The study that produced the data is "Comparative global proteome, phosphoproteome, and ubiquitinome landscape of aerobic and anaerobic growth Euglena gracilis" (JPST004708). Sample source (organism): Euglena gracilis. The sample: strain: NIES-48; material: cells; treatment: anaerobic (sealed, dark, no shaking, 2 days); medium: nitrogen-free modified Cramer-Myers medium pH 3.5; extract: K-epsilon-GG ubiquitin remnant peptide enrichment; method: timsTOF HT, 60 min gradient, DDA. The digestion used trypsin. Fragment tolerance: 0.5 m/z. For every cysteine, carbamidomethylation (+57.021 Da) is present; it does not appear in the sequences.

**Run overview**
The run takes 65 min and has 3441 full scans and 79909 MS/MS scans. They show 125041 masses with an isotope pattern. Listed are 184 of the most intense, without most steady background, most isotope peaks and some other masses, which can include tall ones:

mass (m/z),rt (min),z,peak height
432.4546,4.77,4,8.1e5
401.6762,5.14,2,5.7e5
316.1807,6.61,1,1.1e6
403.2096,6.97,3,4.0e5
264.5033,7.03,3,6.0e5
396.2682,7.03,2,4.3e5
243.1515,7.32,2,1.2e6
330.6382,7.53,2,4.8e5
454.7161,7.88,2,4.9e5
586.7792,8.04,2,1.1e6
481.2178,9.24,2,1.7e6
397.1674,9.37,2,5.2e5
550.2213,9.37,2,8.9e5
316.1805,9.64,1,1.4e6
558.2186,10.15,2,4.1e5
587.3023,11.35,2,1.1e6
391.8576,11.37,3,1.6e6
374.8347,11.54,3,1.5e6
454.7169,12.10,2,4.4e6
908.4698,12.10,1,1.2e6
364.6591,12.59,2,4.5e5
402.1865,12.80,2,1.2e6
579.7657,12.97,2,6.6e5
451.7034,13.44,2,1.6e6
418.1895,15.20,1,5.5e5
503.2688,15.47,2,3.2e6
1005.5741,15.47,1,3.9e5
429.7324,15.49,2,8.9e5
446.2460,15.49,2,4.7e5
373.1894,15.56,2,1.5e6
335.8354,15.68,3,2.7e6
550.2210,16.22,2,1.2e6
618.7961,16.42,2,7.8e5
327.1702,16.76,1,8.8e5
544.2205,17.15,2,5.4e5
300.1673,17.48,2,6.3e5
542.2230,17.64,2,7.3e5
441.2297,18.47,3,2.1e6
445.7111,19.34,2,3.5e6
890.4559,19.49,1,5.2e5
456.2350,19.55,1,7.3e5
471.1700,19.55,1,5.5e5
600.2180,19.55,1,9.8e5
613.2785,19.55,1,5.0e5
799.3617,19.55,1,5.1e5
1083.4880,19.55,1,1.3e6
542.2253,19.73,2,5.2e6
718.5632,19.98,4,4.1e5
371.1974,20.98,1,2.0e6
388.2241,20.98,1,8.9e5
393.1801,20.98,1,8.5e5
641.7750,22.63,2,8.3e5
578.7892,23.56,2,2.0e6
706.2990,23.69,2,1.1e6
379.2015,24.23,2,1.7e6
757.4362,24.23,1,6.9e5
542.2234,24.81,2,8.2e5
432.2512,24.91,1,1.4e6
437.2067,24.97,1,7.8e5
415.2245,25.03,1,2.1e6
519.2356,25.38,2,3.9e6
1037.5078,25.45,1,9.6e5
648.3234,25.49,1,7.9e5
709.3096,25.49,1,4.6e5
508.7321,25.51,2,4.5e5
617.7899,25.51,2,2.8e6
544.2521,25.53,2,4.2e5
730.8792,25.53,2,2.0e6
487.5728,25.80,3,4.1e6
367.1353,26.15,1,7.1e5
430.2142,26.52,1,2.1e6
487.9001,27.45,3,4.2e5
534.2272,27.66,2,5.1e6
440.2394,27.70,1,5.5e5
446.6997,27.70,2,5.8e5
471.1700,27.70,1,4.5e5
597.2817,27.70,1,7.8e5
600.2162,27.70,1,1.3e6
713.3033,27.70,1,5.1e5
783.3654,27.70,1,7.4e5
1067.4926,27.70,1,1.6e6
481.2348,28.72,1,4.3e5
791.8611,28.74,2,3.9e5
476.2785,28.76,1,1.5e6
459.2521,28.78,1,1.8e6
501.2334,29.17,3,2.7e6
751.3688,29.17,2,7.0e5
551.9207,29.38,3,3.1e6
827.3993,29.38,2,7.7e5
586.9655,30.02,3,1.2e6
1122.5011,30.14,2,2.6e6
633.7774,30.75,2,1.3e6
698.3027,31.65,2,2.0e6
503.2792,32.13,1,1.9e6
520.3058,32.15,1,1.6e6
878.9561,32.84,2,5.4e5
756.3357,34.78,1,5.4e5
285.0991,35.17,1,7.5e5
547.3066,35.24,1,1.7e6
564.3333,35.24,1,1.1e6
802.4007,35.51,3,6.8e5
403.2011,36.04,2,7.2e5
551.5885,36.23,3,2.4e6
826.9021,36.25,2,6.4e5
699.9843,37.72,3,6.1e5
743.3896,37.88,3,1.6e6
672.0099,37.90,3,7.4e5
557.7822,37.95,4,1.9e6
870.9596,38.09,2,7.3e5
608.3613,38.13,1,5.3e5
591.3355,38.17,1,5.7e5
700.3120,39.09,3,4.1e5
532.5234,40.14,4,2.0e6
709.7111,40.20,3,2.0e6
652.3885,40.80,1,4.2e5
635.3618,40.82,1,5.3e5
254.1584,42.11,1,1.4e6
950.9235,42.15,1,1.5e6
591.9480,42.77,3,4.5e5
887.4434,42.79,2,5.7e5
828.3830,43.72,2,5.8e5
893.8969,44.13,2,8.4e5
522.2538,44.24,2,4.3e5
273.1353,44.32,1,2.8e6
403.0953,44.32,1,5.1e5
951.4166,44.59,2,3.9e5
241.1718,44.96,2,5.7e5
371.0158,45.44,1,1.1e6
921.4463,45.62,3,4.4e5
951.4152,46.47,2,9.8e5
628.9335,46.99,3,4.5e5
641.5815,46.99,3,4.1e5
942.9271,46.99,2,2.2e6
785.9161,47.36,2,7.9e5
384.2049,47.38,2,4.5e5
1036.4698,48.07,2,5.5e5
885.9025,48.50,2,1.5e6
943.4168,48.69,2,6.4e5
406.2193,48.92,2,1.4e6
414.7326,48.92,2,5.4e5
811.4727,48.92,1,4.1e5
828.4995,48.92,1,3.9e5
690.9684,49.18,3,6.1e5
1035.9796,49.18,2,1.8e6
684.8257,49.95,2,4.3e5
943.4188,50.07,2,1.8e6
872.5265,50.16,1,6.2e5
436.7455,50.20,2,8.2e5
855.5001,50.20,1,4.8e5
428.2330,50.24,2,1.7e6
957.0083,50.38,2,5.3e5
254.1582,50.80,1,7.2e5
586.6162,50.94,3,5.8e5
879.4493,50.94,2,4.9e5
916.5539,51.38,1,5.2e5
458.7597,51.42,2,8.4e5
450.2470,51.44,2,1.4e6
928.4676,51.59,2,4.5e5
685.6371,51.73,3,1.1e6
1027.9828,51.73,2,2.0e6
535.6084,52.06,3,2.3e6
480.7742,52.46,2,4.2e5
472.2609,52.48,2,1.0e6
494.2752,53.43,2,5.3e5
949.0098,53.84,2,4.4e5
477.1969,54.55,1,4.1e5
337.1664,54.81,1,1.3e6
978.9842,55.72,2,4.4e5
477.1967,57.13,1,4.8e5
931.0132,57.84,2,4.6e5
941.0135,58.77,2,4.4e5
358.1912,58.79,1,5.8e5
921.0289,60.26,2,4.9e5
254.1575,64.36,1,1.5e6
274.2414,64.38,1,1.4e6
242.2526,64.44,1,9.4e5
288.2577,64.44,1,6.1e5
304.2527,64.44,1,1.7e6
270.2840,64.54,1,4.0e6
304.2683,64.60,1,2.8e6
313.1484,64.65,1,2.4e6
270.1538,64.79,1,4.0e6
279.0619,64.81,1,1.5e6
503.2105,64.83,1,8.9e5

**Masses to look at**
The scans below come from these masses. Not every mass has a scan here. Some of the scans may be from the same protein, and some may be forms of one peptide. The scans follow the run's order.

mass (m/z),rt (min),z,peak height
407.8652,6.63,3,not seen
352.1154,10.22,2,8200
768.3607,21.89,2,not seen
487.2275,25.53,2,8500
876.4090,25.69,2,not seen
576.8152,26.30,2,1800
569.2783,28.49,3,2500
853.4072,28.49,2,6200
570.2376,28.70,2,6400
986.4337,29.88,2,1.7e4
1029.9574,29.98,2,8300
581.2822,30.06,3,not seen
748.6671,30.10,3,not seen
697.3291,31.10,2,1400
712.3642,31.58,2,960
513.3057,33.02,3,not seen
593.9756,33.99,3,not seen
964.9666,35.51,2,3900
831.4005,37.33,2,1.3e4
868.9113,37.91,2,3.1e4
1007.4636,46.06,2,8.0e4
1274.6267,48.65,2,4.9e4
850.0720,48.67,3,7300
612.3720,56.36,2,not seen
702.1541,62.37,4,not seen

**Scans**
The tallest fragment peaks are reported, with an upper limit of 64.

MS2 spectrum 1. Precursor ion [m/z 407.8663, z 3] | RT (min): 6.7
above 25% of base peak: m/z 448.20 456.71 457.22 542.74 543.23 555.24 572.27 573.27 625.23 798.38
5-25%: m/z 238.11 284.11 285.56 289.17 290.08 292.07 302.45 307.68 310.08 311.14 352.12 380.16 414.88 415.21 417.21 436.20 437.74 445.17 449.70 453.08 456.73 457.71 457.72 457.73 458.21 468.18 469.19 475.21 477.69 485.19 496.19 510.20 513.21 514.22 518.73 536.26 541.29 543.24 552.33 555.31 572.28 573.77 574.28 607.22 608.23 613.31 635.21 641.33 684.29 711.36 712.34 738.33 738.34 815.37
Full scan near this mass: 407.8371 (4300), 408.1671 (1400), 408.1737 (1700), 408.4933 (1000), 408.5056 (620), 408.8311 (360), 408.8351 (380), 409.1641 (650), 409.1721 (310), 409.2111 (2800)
Fragment matches:
y2: 289.17
y3: 475.21
y4: 572.27
y6: 815.37
y7++: 456.71
y9++: 542.74
b3: 310.08
b3-H2O: 292.07
Putative IDs:
1. HGDPSRPWNR [0.95]
From: Beta-1,3-glucan phosphorylase (LDP1, A0A8D4WZD9, Euglena gracilis)

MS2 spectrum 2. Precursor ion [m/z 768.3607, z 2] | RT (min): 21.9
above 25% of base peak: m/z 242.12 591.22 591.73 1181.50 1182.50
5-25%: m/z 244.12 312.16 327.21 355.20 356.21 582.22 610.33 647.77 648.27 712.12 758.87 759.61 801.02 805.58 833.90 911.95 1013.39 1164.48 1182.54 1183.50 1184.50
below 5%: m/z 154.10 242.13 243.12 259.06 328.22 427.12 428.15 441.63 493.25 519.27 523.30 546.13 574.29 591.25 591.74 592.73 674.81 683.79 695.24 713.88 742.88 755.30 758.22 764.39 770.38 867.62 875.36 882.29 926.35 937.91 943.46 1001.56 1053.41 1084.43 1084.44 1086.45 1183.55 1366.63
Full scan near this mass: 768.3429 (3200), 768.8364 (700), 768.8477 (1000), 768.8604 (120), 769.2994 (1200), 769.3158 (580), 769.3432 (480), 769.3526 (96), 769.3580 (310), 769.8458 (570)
Fragment matches:
y8: 926.35
y9: 1013.39
y10: 1084.43
y11: 1181.50
y11++: 591.73
y12++: 648.27
b3: 242.12
b4: 355.20
b6: 523.30
b7: 610.33
y4-NH3: 493.25
y11-NH3: 1164.48
b9-H2O: 764.39
a4: 327.21
y11 isotope: 1182.50
Putative IDs:
1. AVALPASGDDEEYAK [0.90]
From: Oxygen-evolving enhancer protein 1, chloroplastic (PSBO, P46483, Euglena gracilis)

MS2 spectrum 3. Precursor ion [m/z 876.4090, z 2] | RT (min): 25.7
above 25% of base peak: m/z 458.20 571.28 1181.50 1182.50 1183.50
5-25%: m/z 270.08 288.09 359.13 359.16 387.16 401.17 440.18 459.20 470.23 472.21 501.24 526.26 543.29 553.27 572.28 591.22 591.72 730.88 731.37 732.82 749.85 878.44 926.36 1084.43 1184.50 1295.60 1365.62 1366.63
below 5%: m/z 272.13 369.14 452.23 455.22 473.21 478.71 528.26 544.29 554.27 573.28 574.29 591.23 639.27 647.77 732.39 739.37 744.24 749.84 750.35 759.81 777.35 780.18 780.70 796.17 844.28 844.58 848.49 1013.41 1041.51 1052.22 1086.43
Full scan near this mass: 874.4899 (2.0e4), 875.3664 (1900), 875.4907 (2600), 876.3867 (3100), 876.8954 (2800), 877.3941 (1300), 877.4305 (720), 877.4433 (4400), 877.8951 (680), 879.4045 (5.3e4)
Against scan 2, this peptide measures about 216.10 Da heavier. The peaks in common include that scan's y8, y9, y10 and y11. Shifted by that mass: scan 2's b3 to 458.20 (b5 here), b4 to 571.28 (b6 here), b6 to 739.37 (b8 here).
Fragment matches:
y5: 639.27
y8: 926.36
y9: 1013.41
y10: 1084.43
y11: 1181.50
y11++: 591.22
y12++: 647.77
y13: 1365.62
y14++: 732.82
b3: 288.09
b4: 387.16
b5: 458.20
b6: 571.28
b8: 739.37
b3-H2O: 270.08
b4-H2O: 369.14
b5-H2O: 440.18
b6-H2O: 553.27
a4: 359.13
a6: 543.29
b5 isotope: 459.20
b6 isotope: 572.28
y11 isotope: 1182.50
y13 isotope: 1366.63
Putative IDs:
1. DTAVALPASGDDEEYAK [0.99]
From: Oxygen-evolving enhancer protein 1, chloroplastic (PSBO, P46483, Euglena gracilis)

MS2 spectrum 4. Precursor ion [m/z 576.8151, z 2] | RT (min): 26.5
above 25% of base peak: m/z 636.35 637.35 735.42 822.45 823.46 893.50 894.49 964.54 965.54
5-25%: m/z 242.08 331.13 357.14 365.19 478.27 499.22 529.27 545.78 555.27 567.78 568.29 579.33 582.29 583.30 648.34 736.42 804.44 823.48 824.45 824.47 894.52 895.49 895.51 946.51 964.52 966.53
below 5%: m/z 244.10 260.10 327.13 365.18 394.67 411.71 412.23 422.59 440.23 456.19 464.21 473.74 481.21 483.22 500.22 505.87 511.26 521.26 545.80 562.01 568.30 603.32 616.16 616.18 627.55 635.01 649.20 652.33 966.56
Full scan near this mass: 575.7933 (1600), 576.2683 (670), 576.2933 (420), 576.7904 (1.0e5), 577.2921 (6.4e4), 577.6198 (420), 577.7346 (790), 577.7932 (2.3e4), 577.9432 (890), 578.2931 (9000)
Fragment matches:
y3: 365.19
y4: 478.27
y5: 579.33
y6: 636.35
y7: 735.42
y8: 822.45
y8++: 411.71
y9: 893.50
y10: 964.54
b3: 260.10
b4: 331.13
y8-H2O: 804.44
y10-H2O: 946.51
b3-H2O: 242.08
b6-H2O: 499.22
precursor-H2O++: 567.78
b6-H2O isotope: 500.22
y6 isotope: 637.35
y7 isotope: 736.42
y8 isotope: 823.46
y9 isotope: 894.49
y10 isotope: 965.54
Putative IDs:
1. STAASVGTIAFK [0.99]
From: Oxygen-evolving enhancer protein 1, chloroplastic (PSBO, P46483, Euglena gracilis)

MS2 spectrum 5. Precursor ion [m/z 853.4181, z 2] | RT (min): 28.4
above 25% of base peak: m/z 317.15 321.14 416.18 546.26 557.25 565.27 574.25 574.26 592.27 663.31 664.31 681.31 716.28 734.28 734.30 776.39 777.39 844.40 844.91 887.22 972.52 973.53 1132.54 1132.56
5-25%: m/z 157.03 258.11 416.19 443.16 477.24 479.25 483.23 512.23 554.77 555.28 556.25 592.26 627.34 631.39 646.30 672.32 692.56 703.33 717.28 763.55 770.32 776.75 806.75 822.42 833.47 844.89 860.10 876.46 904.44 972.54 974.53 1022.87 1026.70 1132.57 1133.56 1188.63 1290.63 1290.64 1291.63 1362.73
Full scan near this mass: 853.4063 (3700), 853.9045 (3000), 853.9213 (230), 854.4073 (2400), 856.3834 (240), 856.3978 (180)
Fragment matches:
y3: 321.14
y5: 477.24
y6: 592.27
y7: 663.31
y8: 776.39
y10: 972.52
y11: 1132.54
y13: 1290.63
y14++: 681.31
b5: 416.18
b7: 574.25
b8: 734.30
b2-H2O: 157.03
b7-H2O: 556.25
b8-H2O: 716.28
a4: 317.15
a7: 546.26
y7-NH3 or y13++: 646.30
precursor-H2O++: 844.40
y7 isotope: 664.31
b8-H2O isotope: 717.28
Putative IDs:
1. SSGIAGTCPVLADGVSSK [0.99]
From: Oxygen-evolving enhancer protein 1, chloroplastic (PSBO, P46483, Euglena gracilis)

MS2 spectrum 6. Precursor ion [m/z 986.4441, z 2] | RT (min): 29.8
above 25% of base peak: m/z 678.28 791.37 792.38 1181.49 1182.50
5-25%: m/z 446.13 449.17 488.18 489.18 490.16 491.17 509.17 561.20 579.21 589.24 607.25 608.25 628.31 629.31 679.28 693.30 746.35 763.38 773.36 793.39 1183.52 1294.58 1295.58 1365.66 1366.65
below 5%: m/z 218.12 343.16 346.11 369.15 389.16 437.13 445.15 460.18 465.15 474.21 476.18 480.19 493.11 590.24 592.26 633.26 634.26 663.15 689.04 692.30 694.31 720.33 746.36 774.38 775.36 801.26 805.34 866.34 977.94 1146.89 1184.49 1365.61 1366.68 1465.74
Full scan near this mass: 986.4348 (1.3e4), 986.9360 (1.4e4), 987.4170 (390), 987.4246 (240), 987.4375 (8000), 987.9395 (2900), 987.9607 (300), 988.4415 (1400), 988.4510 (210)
Relative to scan 3, this peptide measures about 220.07 Da heavier. The peaks in common include that scan's y11 and y13. Moved by the same mass: that scan's b4 to 607.25 (b6 here), b5 to 678.28 (b7 here), b6 to 791.37 (b8 here).
Fragment matches:
y2: 218.12
y11: 1181.49
y12: 1294.58
y13: 1365.66
b4: 437.13
b6: 607.25
b7: 678.28
b8: 791.37
b5-H2O: 490.16
b6-H2O: 589.24
b8-H2O: 773.36
a5: 480.19
a6: 579.21
a8: 763.38
b6 isotope: 608.25
b7 isotope: 679.28
b8 isotope: 792.38
y11 isotope: 1182.50
y12 isotope: 1295.58
y13 isotope: 1366.65
Putative IDs:
1. GYDTAVALPASGDDEEYAK [0.90]
From: Oxygen-evolving enhancer protein 1, chloroplastic (PSBO, P46483, Euglena gracilis)

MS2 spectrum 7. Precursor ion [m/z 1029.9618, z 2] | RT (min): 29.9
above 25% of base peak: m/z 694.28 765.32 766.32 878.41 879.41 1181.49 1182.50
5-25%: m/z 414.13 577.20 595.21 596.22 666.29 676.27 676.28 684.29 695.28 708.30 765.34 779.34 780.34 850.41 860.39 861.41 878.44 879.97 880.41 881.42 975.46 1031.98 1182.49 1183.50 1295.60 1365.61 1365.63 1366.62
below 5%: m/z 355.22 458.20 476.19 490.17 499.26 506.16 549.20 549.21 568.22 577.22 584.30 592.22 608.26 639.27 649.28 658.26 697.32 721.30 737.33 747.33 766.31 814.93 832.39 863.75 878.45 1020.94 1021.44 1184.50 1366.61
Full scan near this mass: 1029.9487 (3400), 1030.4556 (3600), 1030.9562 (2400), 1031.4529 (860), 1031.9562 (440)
Compared with scan 6, this peptide measures about 87.04 Da heavier. The peaks in common include scan 6's y11 and y13. Shifted by that mass: that scan's b6 to 694.28 (b7 here), b7 to 765.32 (b8 here), b8 to 878.41 (b9 here).
Fragment matches:
y5: 639.27
y11: 1181.49
y13: 1365.63
b6: 595.21
b7: 694.28
b8: 765.32
b9: 878.41
b10: 975.46
b5-H2O: 506.16
b6-H2O: 577.20
b7-H2O: 676.27
b8-H2O: 747.33
b9-H2O: 860.39
a7: 666.29
a9: 850.41
precursor-H2O++: 1020.94
b7 isotope: 695.28
y11 isotope: 1182.49
y13 isotope: 1366.61
Putative IDs:
1. SGYDTAVALPASGDDEEYAK [0.90]
From: Oxygen-evolving enhancer protein 1, chloroplastic (PSBO, P46483, Euglena gracilis)

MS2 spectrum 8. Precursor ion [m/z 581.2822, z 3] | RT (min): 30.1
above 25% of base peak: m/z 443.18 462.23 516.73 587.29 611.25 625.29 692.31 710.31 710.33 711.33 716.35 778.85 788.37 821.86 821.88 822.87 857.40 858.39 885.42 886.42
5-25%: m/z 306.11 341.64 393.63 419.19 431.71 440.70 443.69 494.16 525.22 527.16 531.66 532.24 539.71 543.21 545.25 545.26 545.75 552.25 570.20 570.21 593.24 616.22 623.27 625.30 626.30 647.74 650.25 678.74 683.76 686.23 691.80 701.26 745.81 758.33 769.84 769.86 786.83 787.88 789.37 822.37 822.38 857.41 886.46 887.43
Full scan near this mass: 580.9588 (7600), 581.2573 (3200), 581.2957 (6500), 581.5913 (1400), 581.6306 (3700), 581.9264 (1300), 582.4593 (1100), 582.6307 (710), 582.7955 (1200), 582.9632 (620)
Fragment matches:
y4: 462.23
y5: 625.29
y6: 788.37
y7: 885.42
y7++: 443.18
y8++: 516.73
y14++: 821.86
b6: 611.25
b6++: 306.11
b7: 710.33
b8: 857.40
b6-H2O: 593.24
y6 isotope: 789.37
y7 isotope: 886.42
Putative IDs:
1. VSAEHSVFPYYTVDK [0.99]
From: Beta-1,3-glucan phosphorylase (LDP1, A0A8D4WZD9, Euglena gracilis)

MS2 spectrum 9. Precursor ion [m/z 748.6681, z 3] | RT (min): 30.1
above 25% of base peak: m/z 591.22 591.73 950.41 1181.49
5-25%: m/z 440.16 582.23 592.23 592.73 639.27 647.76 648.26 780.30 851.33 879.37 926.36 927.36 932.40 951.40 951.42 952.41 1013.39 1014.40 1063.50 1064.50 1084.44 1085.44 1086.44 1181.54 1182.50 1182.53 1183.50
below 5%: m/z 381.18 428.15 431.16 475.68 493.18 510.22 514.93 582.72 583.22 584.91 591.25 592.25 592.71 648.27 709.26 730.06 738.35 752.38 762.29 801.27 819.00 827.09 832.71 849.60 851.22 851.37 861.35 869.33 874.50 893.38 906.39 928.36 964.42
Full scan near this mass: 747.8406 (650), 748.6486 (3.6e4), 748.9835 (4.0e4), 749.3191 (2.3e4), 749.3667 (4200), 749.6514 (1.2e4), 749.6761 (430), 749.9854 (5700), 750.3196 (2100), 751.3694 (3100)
Compared with scan 7, the neutral mass is about 185.07 Da heavier. Shared peaks include scan 7's y5 and y11. Moved by the same mass: scan 7's b6 to 780.30 (b9 here), b7 to 879.37 (b10 here), b8 to 950.41 (b11 here), b9 to 1063.50 (b12 here).
Fragment matches:
y3: 381.18
y4: 510.22
y5: 639.27
y7: 869.33
y8: 926.36
y9: 1013.39
y10: 1084.44
y11: 1181.49
y11++: 591.22
y12++: 647.76
y16++: 819.00
b8: 709.26
b9: 780.30
b10: 879.37
b11: 950.41
b11++: 475.68
b12: 1063.50
b9-H2O: 762.29
b10-H2O: 861.35
b20++ or b11-H2O: 932.40
b11 isotope: 951.40
y9 isotope: 1014.40
b12 isotope: 1064.50
y10 isotope: 1085.44
Putative IDs:
1. GGASGYDTAVALPASGDDEEYAK [0.99]
From: Oxygen-evolving enhancer protein 1, chloroplastic (PSBO, P46483, Euglena gracilis)

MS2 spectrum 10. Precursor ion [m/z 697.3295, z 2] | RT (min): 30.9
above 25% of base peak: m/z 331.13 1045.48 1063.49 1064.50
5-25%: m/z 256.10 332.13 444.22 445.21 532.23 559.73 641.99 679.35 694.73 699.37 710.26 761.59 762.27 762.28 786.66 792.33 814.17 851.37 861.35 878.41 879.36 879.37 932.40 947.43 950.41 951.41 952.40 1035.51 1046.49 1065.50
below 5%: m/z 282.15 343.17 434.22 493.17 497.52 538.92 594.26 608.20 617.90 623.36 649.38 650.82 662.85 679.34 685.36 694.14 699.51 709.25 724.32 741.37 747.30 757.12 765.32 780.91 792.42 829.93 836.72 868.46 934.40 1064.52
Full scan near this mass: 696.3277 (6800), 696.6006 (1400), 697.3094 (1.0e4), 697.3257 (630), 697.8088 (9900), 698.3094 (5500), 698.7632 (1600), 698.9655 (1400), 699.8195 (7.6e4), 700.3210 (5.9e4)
Against scan 9, the neutral mass is about 850.34 Da lighter. Shared peaks include that scan's b8, b10, b11 and b12. Moved by the same mass: that scan's y11 to 331.13 (y4 here).
Fragment matches:
y4: 331.13
y5: 444.22
y8: 685.36
y11: 1064.50
b6: 493.17
b7: 608.20
b8: 709.25
b10: 879.36
b11: 950.41
b12: 1063.49
b9-H2O: 762.27
b10-H2O: 861.35
b11-H2O: 932.40
b12-H2O: 1045.48
a10: 851.37
a12: 1035.51
b11 isotope: 951.41
Putative IDs:
1. GGASGYDTAVALPASG [0.90]
From: Oxygen-evolving enhancer protein 1, chloroplastic (PSBO, P46483, Euglena gracilis)

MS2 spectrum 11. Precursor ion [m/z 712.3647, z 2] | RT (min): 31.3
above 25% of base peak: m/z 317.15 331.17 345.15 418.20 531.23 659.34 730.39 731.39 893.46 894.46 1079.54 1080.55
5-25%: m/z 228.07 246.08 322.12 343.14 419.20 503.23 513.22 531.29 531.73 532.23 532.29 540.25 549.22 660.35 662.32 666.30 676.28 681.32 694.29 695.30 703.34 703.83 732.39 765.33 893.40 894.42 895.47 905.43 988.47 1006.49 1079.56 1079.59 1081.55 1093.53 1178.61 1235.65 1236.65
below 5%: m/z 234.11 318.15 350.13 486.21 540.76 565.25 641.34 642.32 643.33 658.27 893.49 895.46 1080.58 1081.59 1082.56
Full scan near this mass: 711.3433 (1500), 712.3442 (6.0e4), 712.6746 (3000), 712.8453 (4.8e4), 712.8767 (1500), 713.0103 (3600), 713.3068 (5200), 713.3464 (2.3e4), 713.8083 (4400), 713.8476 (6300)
Fragment matches:
y2: 234.11
y3: 331.17
y4: 418.20
y6: 659.34
y7: 730.39
y8: 893.46
y9: 1079.54
y9++: 540.25
y10: 1178.61
y11: 1235.65
b3: 246.08
b4: 345.15
b6: 694.29
b7: 765.33
b9: 1006.49
b10: 1093.53
y6-H2O: 641.34
y6-NH3: 642.32
b3-H2O: 228.07
b5-H2O: 513.22
b6-H2O: 676.28
b9-H2O: 988.47
a4: 317.15
a5: 503.23
a6: 666.30
b5 or y5: 531.23
precursor-H2O++: 703.34
y4 isotope: 419.20
y6 isotope: 660.35
y7 isotope: 731.39
y11 isotope: 1236.65
Putative IDs:
1. TSGVWYAQISPSK [0.99]
From: Oxygen-evolving enhancer protein 1, chloroplastic (PSBO, P46483, Euglena gracilis)

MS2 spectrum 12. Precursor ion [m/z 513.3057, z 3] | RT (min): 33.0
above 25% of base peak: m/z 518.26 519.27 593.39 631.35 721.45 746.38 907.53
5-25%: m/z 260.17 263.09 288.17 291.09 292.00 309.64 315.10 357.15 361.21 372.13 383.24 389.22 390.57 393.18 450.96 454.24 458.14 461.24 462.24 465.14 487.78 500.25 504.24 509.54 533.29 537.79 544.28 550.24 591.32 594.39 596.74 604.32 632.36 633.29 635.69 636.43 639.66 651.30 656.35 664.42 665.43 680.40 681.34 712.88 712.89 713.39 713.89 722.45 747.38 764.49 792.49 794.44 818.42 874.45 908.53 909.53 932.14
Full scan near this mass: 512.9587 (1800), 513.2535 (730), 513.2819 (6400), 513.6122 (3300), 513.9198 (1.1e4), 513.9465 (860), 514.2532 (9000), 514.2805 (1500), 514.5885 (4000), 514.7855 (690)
Fragment matches:
y2: 288.17
y3: 389.22
y4: 518.26
y5: 631.35
y6: 746.38
y8: 874.45
y12++: 656.35
y13++: 713.39
b3: 383.24
b5: 593.39
b6: 664.42
b7: 721.45
b7++: 361.21
b8: 792.49
b9: 907.53
b9++: 454.24
y4-H2O: 500.25
a6: 636.43
y4 isotope: 519.27
y5 isotope: 632.36
b6 isotope: 665.43
b7 isotope: 722.45
b9 isotope: 908.53
Putative IDs:
1. ILRPIAGADLETIR [0.99]
From: 60S large subunit ribosomal protein eL24 (A0A7L5NZX2, Euglena gracilis)

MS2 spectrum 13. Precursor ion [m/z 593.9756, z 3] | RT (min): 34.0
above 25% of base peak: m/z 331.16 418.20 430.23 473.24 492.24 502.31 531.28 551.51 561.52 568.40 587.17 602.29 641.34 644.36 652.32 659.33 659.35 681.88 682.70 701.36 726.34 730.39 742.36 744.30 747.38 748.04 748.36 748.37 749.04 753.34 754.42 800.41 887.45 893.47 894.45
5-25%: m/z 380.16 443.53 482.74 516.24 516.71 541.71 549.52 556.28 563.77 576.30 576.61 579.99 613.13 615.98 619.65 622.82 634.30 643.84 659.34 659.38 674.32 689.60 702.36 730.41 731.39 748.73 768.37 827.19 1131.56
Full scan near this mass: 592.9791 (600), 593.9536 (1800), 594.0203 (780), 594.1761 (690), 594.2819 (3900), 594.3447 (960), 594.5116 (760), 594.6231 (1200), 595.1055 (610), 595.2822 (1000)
Against scan 11, this peptide measures about 356.19 Da heavier. Shared peaks include scan 11's y3, y4, y6, y7 and y8. Moved by the same mass: scan 11's b3 to 602.29 (b6 here), b4 to 701.36 (b7 here).
Fragment matches:
y3: 331.16
y4: 418.20
y5: 531.28
y6: 659.35
y7: 730.39
y8: 893.47
b6: 602.29
b7: 701.36
b8: 887.45
b10++: 561.52
b12++: 681.88
y6-H2O: 641.34
b9-H2O++: 516.71
a4: 430.23
b7 isotope: 702.36
Putative IDs:
1. DIKTSGVWYAQISPSK [0.99]
From: Oxygen-evolving enhancer protein 1, chloroplastic (PSBO, P46483, Euglena gracilis)

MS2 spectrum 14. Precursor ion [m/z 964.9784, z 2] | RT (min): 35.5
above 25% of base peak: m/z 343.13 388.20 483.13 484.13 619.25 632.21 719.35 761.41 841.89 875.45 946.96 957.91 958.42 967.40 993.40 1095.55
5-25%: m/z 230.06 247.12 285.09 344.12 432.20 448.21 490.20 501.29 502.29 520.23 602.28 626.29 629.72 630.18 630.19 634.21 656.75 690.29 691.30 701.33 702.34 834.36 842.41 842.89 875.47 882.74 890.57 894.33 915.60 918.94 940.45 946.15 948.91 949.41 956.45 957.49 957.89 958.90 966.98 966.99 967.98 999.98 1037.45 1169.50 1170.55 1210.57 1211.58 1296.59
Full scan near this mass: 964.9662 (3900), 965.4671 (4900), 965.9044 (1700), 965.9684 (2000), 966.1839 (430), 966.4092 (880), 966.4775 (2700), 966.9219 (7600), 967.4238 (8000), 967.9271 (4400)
Fragment matches:
y3: 388.20
y4: 501.29
y6: 761.41
y7: 875.45
y9: 1095.55
y10: 1210.57
y15++: 841.89
b2: 247.12
b4: 432.20
b7: 719.35
b8: 834.36
b3-H2O: 343.13
b6-H2O: 602.28
b7-H2O: 701.33
b10-NH3: 1037.45
Putative IDs:
1. FVNASTVDGYNPYIVNR [0.99]
From: Beta-1,3-glucan phosphorylase (LDP1, A0A8D4WZD9, Euglena gracilis)

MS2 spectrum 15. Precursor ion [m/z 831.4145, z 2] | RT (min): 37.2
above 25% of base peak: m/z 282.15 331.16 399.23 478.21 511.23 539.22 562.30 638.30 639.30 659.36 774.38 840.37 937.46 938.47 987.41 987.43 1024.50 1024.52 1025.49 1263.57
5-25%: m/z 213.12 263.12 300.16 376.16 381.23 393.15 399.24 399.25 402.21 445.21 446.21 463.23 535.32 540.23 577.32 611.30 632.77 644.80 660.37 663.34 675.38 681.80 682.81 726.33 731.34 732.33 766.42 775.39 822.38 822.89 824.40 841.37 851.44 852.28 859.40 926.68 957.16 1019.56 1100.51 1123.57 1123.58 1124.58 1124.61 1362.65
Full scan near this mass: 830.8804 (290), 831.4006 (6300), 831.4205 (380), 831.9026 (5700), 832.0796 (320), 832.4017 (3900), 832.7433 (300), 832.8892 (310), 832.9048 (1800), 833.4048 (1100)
Fragment matches:
y3: 402.21
y6: 659.36
y7: 774.38
y8: 937.46
y9: 1024.50
y10: 1123.58
y10++: 562.30
b3: 376.16
b4: 539.22
b5: 638.30
a4: 511.23
precursor-H2O++: 822.38
y6 isotope: 660.37
y7 isotope: 775.39
y10 isotope: 1124.58
Putative IDs:
1. VFEYVSYDGSLVQR [0.99]
From: Beta-1,3-glucan phosphorylase (LDP1, A0A8D4WZD9, Euglena gracilis)

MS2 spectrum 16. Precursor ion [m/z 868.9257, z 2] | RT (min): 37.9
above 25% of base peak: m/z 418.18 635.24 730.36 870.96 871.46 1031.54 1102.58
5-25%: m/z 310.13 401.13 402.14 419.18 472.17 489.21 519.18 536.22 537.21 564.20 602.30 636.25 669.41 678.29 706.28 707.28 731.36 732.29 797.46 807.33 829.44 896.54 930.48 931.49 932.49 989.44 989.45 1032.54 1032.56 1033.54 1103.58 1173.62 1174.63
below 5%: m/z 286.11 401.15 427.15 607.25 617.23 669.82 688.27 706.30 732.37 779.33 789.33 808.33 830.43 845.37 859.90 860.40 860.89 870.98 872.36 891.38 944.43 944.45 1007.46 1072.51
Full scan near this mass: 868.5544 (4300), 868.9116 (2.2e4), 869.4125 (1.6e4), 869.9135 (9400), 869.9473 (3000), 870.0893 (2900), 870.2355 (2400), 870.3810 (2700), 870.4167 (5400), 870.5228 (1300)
Fragment matches:
y4: 418.18
y5: 489.21
y6: 602.30
y7: 730.36
y8: 829.44
y9: 930.48
y10: 1031.54
y11: 1102.58
y12: 1173.62
b4: 401.13
b5: 564.20
b6: 635.24
b7: 706.28
b8: 807.33
b10: 1007.46
y5-NH3: 472.17
b6-H2O: 617.23
b7-H2O: 688.27
b8-H2O: 789.33
b10-H2O: 989.45
a5: 536.22
a6: 607.25
a7: 678.29
a8: 779.33
precursor-H2O++: 859.90
y4 isotope: 419.18
y7 isotope: 731.36
b8 isotope: 808.33
y8 isotope: 830.43
y9 isotope: 931.49
y10 isotope: 1032.54
y11 isotope: 1103.58
y12 isotope: 1174.63
Putative IDs:
1. DGLDYAATTVQLAGGER [0.99]
From: Oxygen-evolving enhancer protein 1, chloroplastic (PSBO, P46483, Euglena gracilis)

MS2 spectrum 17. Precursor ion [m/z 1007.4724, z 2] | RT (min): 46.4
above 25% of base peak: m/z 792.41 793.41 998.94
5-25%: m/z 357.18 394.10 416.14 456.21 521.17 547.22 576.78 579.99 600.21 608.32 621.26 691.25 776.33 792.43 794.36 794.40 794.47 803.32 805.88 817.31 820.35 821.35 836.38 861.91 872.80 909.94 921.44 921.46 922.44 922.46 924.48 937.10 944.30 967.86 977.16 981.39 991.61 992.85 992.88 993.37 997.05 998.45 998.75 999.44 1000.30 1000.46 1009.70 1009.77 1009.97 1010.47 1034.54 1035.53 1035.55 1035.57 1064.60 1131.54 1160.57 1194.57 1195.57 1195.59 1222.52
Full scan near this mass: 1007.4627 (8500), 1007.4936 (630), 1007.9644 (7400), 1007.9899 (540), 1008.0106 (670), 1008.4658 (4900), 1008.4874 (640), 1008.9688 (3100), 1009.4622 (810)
Fragment matches:
y4: 521.17
y5: 608.32
y7: 792.41
y8: 921.46
y9: 1034.54
y10: 1194.57
y14++: 861.91
b6: 820.35
b9: 1222.52
y3-NH3: 357.18
b6-NH3: 803.32
precursor-H2O++: 998.45
b6 isotope: 821.35
y8 isotope: 922.44
y9 isotope: 1035.53
y10 isotope: 1195.57
Putative IDs:
1. YEINNWCLEPSSFQVK [0.99]
From: Oxygen-evolving enhancer protein 1, chloroplastic (PSBO, P46483, Euglena gracilis)

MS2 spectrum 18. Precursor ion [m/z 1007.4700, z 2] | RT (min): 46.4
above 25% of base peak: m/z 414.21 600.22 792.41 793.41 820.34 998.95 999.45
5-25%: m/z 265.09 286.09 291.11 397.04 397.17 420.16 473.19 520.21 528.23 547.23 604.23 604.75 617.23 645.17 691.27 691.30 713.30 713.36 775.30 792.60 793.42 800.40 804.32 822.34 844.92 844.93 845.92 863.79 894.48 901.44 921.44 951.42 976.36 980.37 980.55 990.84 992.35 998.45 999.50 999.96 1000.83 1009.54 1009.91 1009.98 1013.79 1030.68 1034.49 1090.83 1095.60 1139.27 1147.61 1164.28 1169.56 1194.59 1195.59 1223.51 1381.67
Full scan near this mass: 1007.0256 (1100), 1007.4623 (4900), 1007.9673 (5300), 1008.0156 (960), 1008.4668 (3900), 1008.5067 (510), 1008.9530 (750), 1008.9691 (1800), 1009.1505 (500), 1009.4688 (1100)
Same precursor as scan 17 and at about the same time. Shared peaks include scan 17's b6, y7, y8, y9 and y10.
Fragment matches:
y7: 792.41
y8: 921.44
y9: 1034.49
y10: 1194.59
b4: 520.21
b6: 820.34
b7: 980.37
b5-NH3: 617.23
a2: 265.09
precursor-H2O++: 998.45
precursor-NH3++: 999.45
Putative IDs:
1. YEINNWCLEPSSFQVK [0.90]
From: Oxygen-evolving enhancer protein 1, chloroplastic (PSBO, P46483, Euglena gracilis)

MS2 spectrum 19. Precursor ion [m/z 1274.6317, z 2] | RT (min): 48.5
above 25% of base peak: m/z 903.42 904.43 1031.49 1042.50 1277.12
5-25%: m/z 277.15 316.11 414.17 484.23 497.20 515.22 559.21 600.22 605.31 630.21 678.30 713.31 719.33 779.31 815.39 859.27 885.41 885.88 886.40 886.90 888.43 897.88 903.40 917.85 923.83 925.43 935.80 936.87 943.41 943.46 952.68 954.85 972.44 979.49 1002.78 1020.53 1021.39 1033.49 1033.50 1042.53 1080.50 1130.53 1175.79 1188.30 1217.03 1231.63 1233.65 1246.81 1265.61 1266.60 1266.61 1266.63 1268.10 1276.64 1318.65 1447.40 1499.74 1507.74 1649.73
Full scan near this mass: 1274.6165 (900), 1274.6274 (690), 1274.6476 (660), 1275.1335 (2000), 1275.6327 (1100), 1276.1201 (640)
Fragment matches:
y7: 719.33
y9: 903.42
y10: 1031.49
y12: 1231.63
y14: 1507.74
b4: 414.17
b5: 515.22
b9: 885.41
y9-NH3: 886.40
b5-H2O: 497.20
b10-NH3: 925.43
b15-H2O: 1499.74
precursor-H2O++: 1265.61
Putative IDs:
1. VNAETGEIAGVFESIQPSDTDLGAK [0.90]
From: Oxygen-evolving enhancer protein 1, chloroplastic (PSBO, P46483, Euglena gracilis)

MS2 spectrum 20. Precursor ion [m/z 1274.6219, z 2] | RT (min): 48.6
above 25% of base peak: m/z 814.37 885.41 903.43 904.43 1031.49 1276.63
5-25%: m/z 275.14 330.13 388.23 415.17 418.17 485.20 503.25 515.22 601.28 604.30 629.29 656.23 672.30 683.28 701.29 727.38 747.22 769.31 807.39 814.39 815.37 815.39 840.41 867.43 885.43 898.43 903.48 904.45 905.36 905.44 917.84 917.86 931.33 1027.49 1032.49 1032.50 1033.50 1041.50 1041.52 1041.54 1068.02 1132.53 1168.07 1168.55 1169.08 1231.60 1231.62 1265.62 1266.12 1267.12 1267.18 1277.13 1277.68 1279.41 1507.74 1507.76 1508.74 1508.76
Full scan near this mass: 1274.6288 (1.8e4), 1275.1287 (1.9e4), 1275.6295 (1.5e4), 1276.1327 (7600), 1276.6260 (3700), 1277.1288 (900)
The same precursor as scan 19 and at about the same time. Shared peaks include scan 19's b5, b9, y9, y10, y12 and y14.
Fragment matches:
y3: 275.14
y4: 388.23
y5: 503.25
y6: 604.30
y9: 903.43
y10: 1031.49
y12: 1231.62
y14: 1507.74
y21++: 1068.02
y22++: 1132.53
y23++: 1168.07
b5: 515.22
b7: 701.29
b8: 814.37
b9: 885.41
b11: 1041.50
y5-H2O: 485.20
b7-H2O: 683.28
b9-H2O: 867.43
precursor-H2O++: 1265.62
y10 isotope: 1032.49
Putative IDs:
1. VNAETGEIAGVFESIQPSDTDLGAK [0.99]
From: Oxygen-evolving enhancer protein 1, chloroplastic (PSBO, P46483, Euglena gracilis)

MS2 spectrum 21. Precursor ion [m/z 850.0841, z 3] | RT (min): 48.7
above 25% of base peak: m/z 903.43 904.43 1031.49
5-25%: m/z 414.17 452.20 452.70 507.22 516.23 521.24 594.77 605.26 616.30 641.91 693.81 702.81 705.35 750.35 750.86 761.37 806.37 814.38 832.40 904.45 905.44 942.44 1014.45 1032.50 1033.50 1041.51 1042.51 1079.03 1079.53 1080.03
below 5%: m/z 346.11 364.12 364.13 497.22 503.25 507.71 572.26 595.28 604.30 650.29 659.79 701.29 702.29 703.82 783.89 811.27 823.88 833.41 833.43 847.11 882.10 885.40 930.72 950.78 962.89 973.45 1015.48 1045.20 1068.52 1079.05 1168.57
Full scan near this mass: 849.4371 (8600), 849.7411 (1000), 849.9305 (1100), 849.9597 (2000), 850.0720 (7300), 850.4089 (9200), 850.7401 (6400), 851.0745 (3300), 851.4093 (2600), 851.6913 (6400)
The same neutral mass as scan 20, at another charge and at about the same time. The peaks in common include scan 20's b8, b11, y5, y6, y9 and y10.
Fragment matches:
y5: 503.25
y6: 604.30
y8: 806.37
y9: 903.43
y9++: 452.20
y10: 1031.49
y10++: 516.23
y12++: 616.30
y16++: 832.40
b4: 414.17
b6: 572.26
b8: 814.38
b10: 942.44
b11: 1041.51
b12++: 594.77
b14++: 702.81
b5-H2O: 497.22
b15-H2O++ or b15-NH3++: 750.86
y9 isotope: 904.43
y10 isotope: 1032.50
b11 isotope: 1042.51
Putative IDs:
1. VNAETGEIAGVFESIQPSDTDLGAK [0.99]
From: Oxygen-evolving enhancer protein 1, chloroplastic (PSBO, P46483, Euglena gracilis)

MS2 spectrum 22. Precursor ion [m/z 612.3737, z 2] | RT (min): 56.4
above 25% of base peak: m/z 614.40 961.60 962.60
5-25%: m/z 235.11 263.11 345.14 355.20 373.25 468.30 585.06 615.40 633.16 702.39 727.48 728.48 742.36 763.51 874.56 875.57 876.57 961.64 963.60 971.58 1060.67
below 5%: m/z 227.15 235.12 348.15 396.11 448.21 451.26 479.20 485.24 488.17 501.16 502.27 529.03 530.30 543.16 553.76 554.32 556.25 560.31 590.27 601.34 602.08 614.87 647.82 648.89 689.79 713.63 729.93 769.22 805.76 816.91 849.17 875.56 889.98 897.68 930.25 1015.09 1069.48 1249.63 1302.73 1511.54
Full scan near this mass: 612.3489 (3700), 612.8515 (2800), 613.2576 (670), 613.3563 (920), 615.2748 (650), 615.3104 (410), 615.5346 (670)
Fragment matches:
y3: 373.25
y5: 614.40
y6: 727.48
y7: 874.56
y8: 961.60
b2: 263.11
y3-H2O: 355.20
b4-H2O: 479.20
a2: 235.11
y6 isotope: 728.48
y7 isotope: 875.56
Putative IDs:
1. YVSFLLQLLK [0.99]
From: Beta-1,3-glucan phosphorylase (LDP1, A0A8D4WZD9, Euglena gracilis)

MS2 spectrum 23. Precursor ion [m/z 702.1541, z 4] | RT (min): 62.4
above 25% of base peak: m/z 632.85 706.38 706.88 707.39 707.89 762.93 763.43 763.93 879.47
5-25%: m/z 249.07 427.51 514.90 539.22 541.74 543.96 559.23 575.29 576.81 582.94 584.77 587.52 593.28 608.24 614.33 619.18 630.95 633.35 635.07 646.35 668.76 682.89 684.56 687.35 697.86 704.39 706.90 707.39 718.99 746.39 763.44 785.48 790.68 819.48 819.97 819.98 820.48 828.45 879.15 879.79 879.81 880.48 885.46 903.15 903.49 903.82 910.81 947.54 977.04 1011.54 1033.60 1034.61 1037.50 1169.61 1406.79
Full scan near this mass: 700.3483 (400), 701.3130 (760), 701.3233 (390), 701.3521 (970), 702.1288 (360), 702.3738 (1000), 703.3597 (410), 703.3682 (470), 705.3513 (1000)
Fragment matches:
y11++: 706.38
y12++: 763.43
y16++: 977.04
y17++: 1033.60
y22+++: 879.47
y23+++: 903.15
b6: 593.28
b8++: 427.51
b15++: 828.45
b16++: 885.46
b20+++: 763.93
b6-H2O: 575.29
b10-H2O: 1037.50
b11++ or y14+++: 584.77
Putative IDs:
1. VADAVHFLDSLLLFIDYSIRKNKK [0.90]
From: Beta-1,3-glucan phosphorylase (LDP1, A0A8D4WZD9, Euglena gracilis)

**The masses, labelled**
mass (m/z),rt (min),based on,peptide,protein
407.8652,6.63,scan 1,HGDPSRPWNR,LDP1
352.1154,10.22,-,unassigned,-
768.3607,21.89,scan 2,AVALPASGDDEEYAK,PSBO
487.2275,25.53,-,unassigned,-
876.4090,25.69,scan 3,DTAVALPASGDDEEYAK,PSBO
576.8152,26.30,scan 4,STAASVGTIAFK,PSBO
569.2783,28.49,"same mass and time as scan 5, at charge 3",SSGIAGTCPVLADGVSSK,PSBO
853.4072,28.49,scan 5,SSGIAGTCPVLADGVSSK,PSBO
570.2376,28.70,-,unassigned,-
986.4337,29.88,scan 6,GYDTAVALPASGDDEEYAK,PSBO
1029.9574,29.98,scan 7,SGYDTAVALPASGDDEEYAK,PSBO
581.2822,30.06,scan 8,VSAEHSVFPYYTVDK,LDP1
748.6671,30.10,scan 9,GGASGYDTAVALPASGDDEEYAK,PSBO
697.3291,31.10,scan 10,GGASGYDTAVALPASG,PSBO
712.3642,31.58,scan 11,TSGVWYAQISPSK,PSBO
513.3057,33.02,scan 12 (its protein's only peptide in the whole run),ILRPIAGADLETIR,60S large subunit ribosomal protein eL24 (A0A7L5NZX2) (rests on one peptide)
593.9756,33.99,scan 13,DIKTSGVWYAQISPSK,PSBO
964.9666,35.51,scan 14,FVNASTVDGYNPYIVNR,LDP1
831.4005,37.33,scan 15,VFEYVSYDGSLVQR,LDP1
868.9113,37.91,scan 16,DGLDYAATTVQLAGGER,PSBO
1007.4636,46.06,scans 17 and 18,YEINNWCLEPSSFQVK,PSBO
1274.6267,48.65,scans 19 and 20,VNAETGEIAGVFESIQPSDTDLGAK,PSBO
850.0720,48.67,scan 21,VNAETGEIAGVFESIQPSDTDLGAK,PSBO
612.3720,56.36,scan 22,YVSFLLQLLK,LDP1
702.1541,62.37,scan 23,VADAVHFLDSLLLFIDYSIRKNKK,LDP1

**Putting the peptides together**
- Scans 1, 8, 14, 15, 22 and 23: 6 peptides of Beta-1,3-glucan phosphorylase (LDP1, A0A8D4WZD9, Euglena gracilis). These scans cover residues 68-82, 439-448, 493-509, 674-683, 757-780 and 1065-1078 of its 1150 residues.
- Scans 2, 3, 4, 5, 6, 7, 9, 10, 11, 13, 16, 17, 18, 19, 20 and 21: 13 peptides of Oxygen-evolving enhancer protein 1, chloroplastic (PSBO, P46483, Euglena gracilis). These scans cover residues 111-128, 136-151, 197-213, 253-275, 280-291, 295-319 and 323-338 of its 338 residues.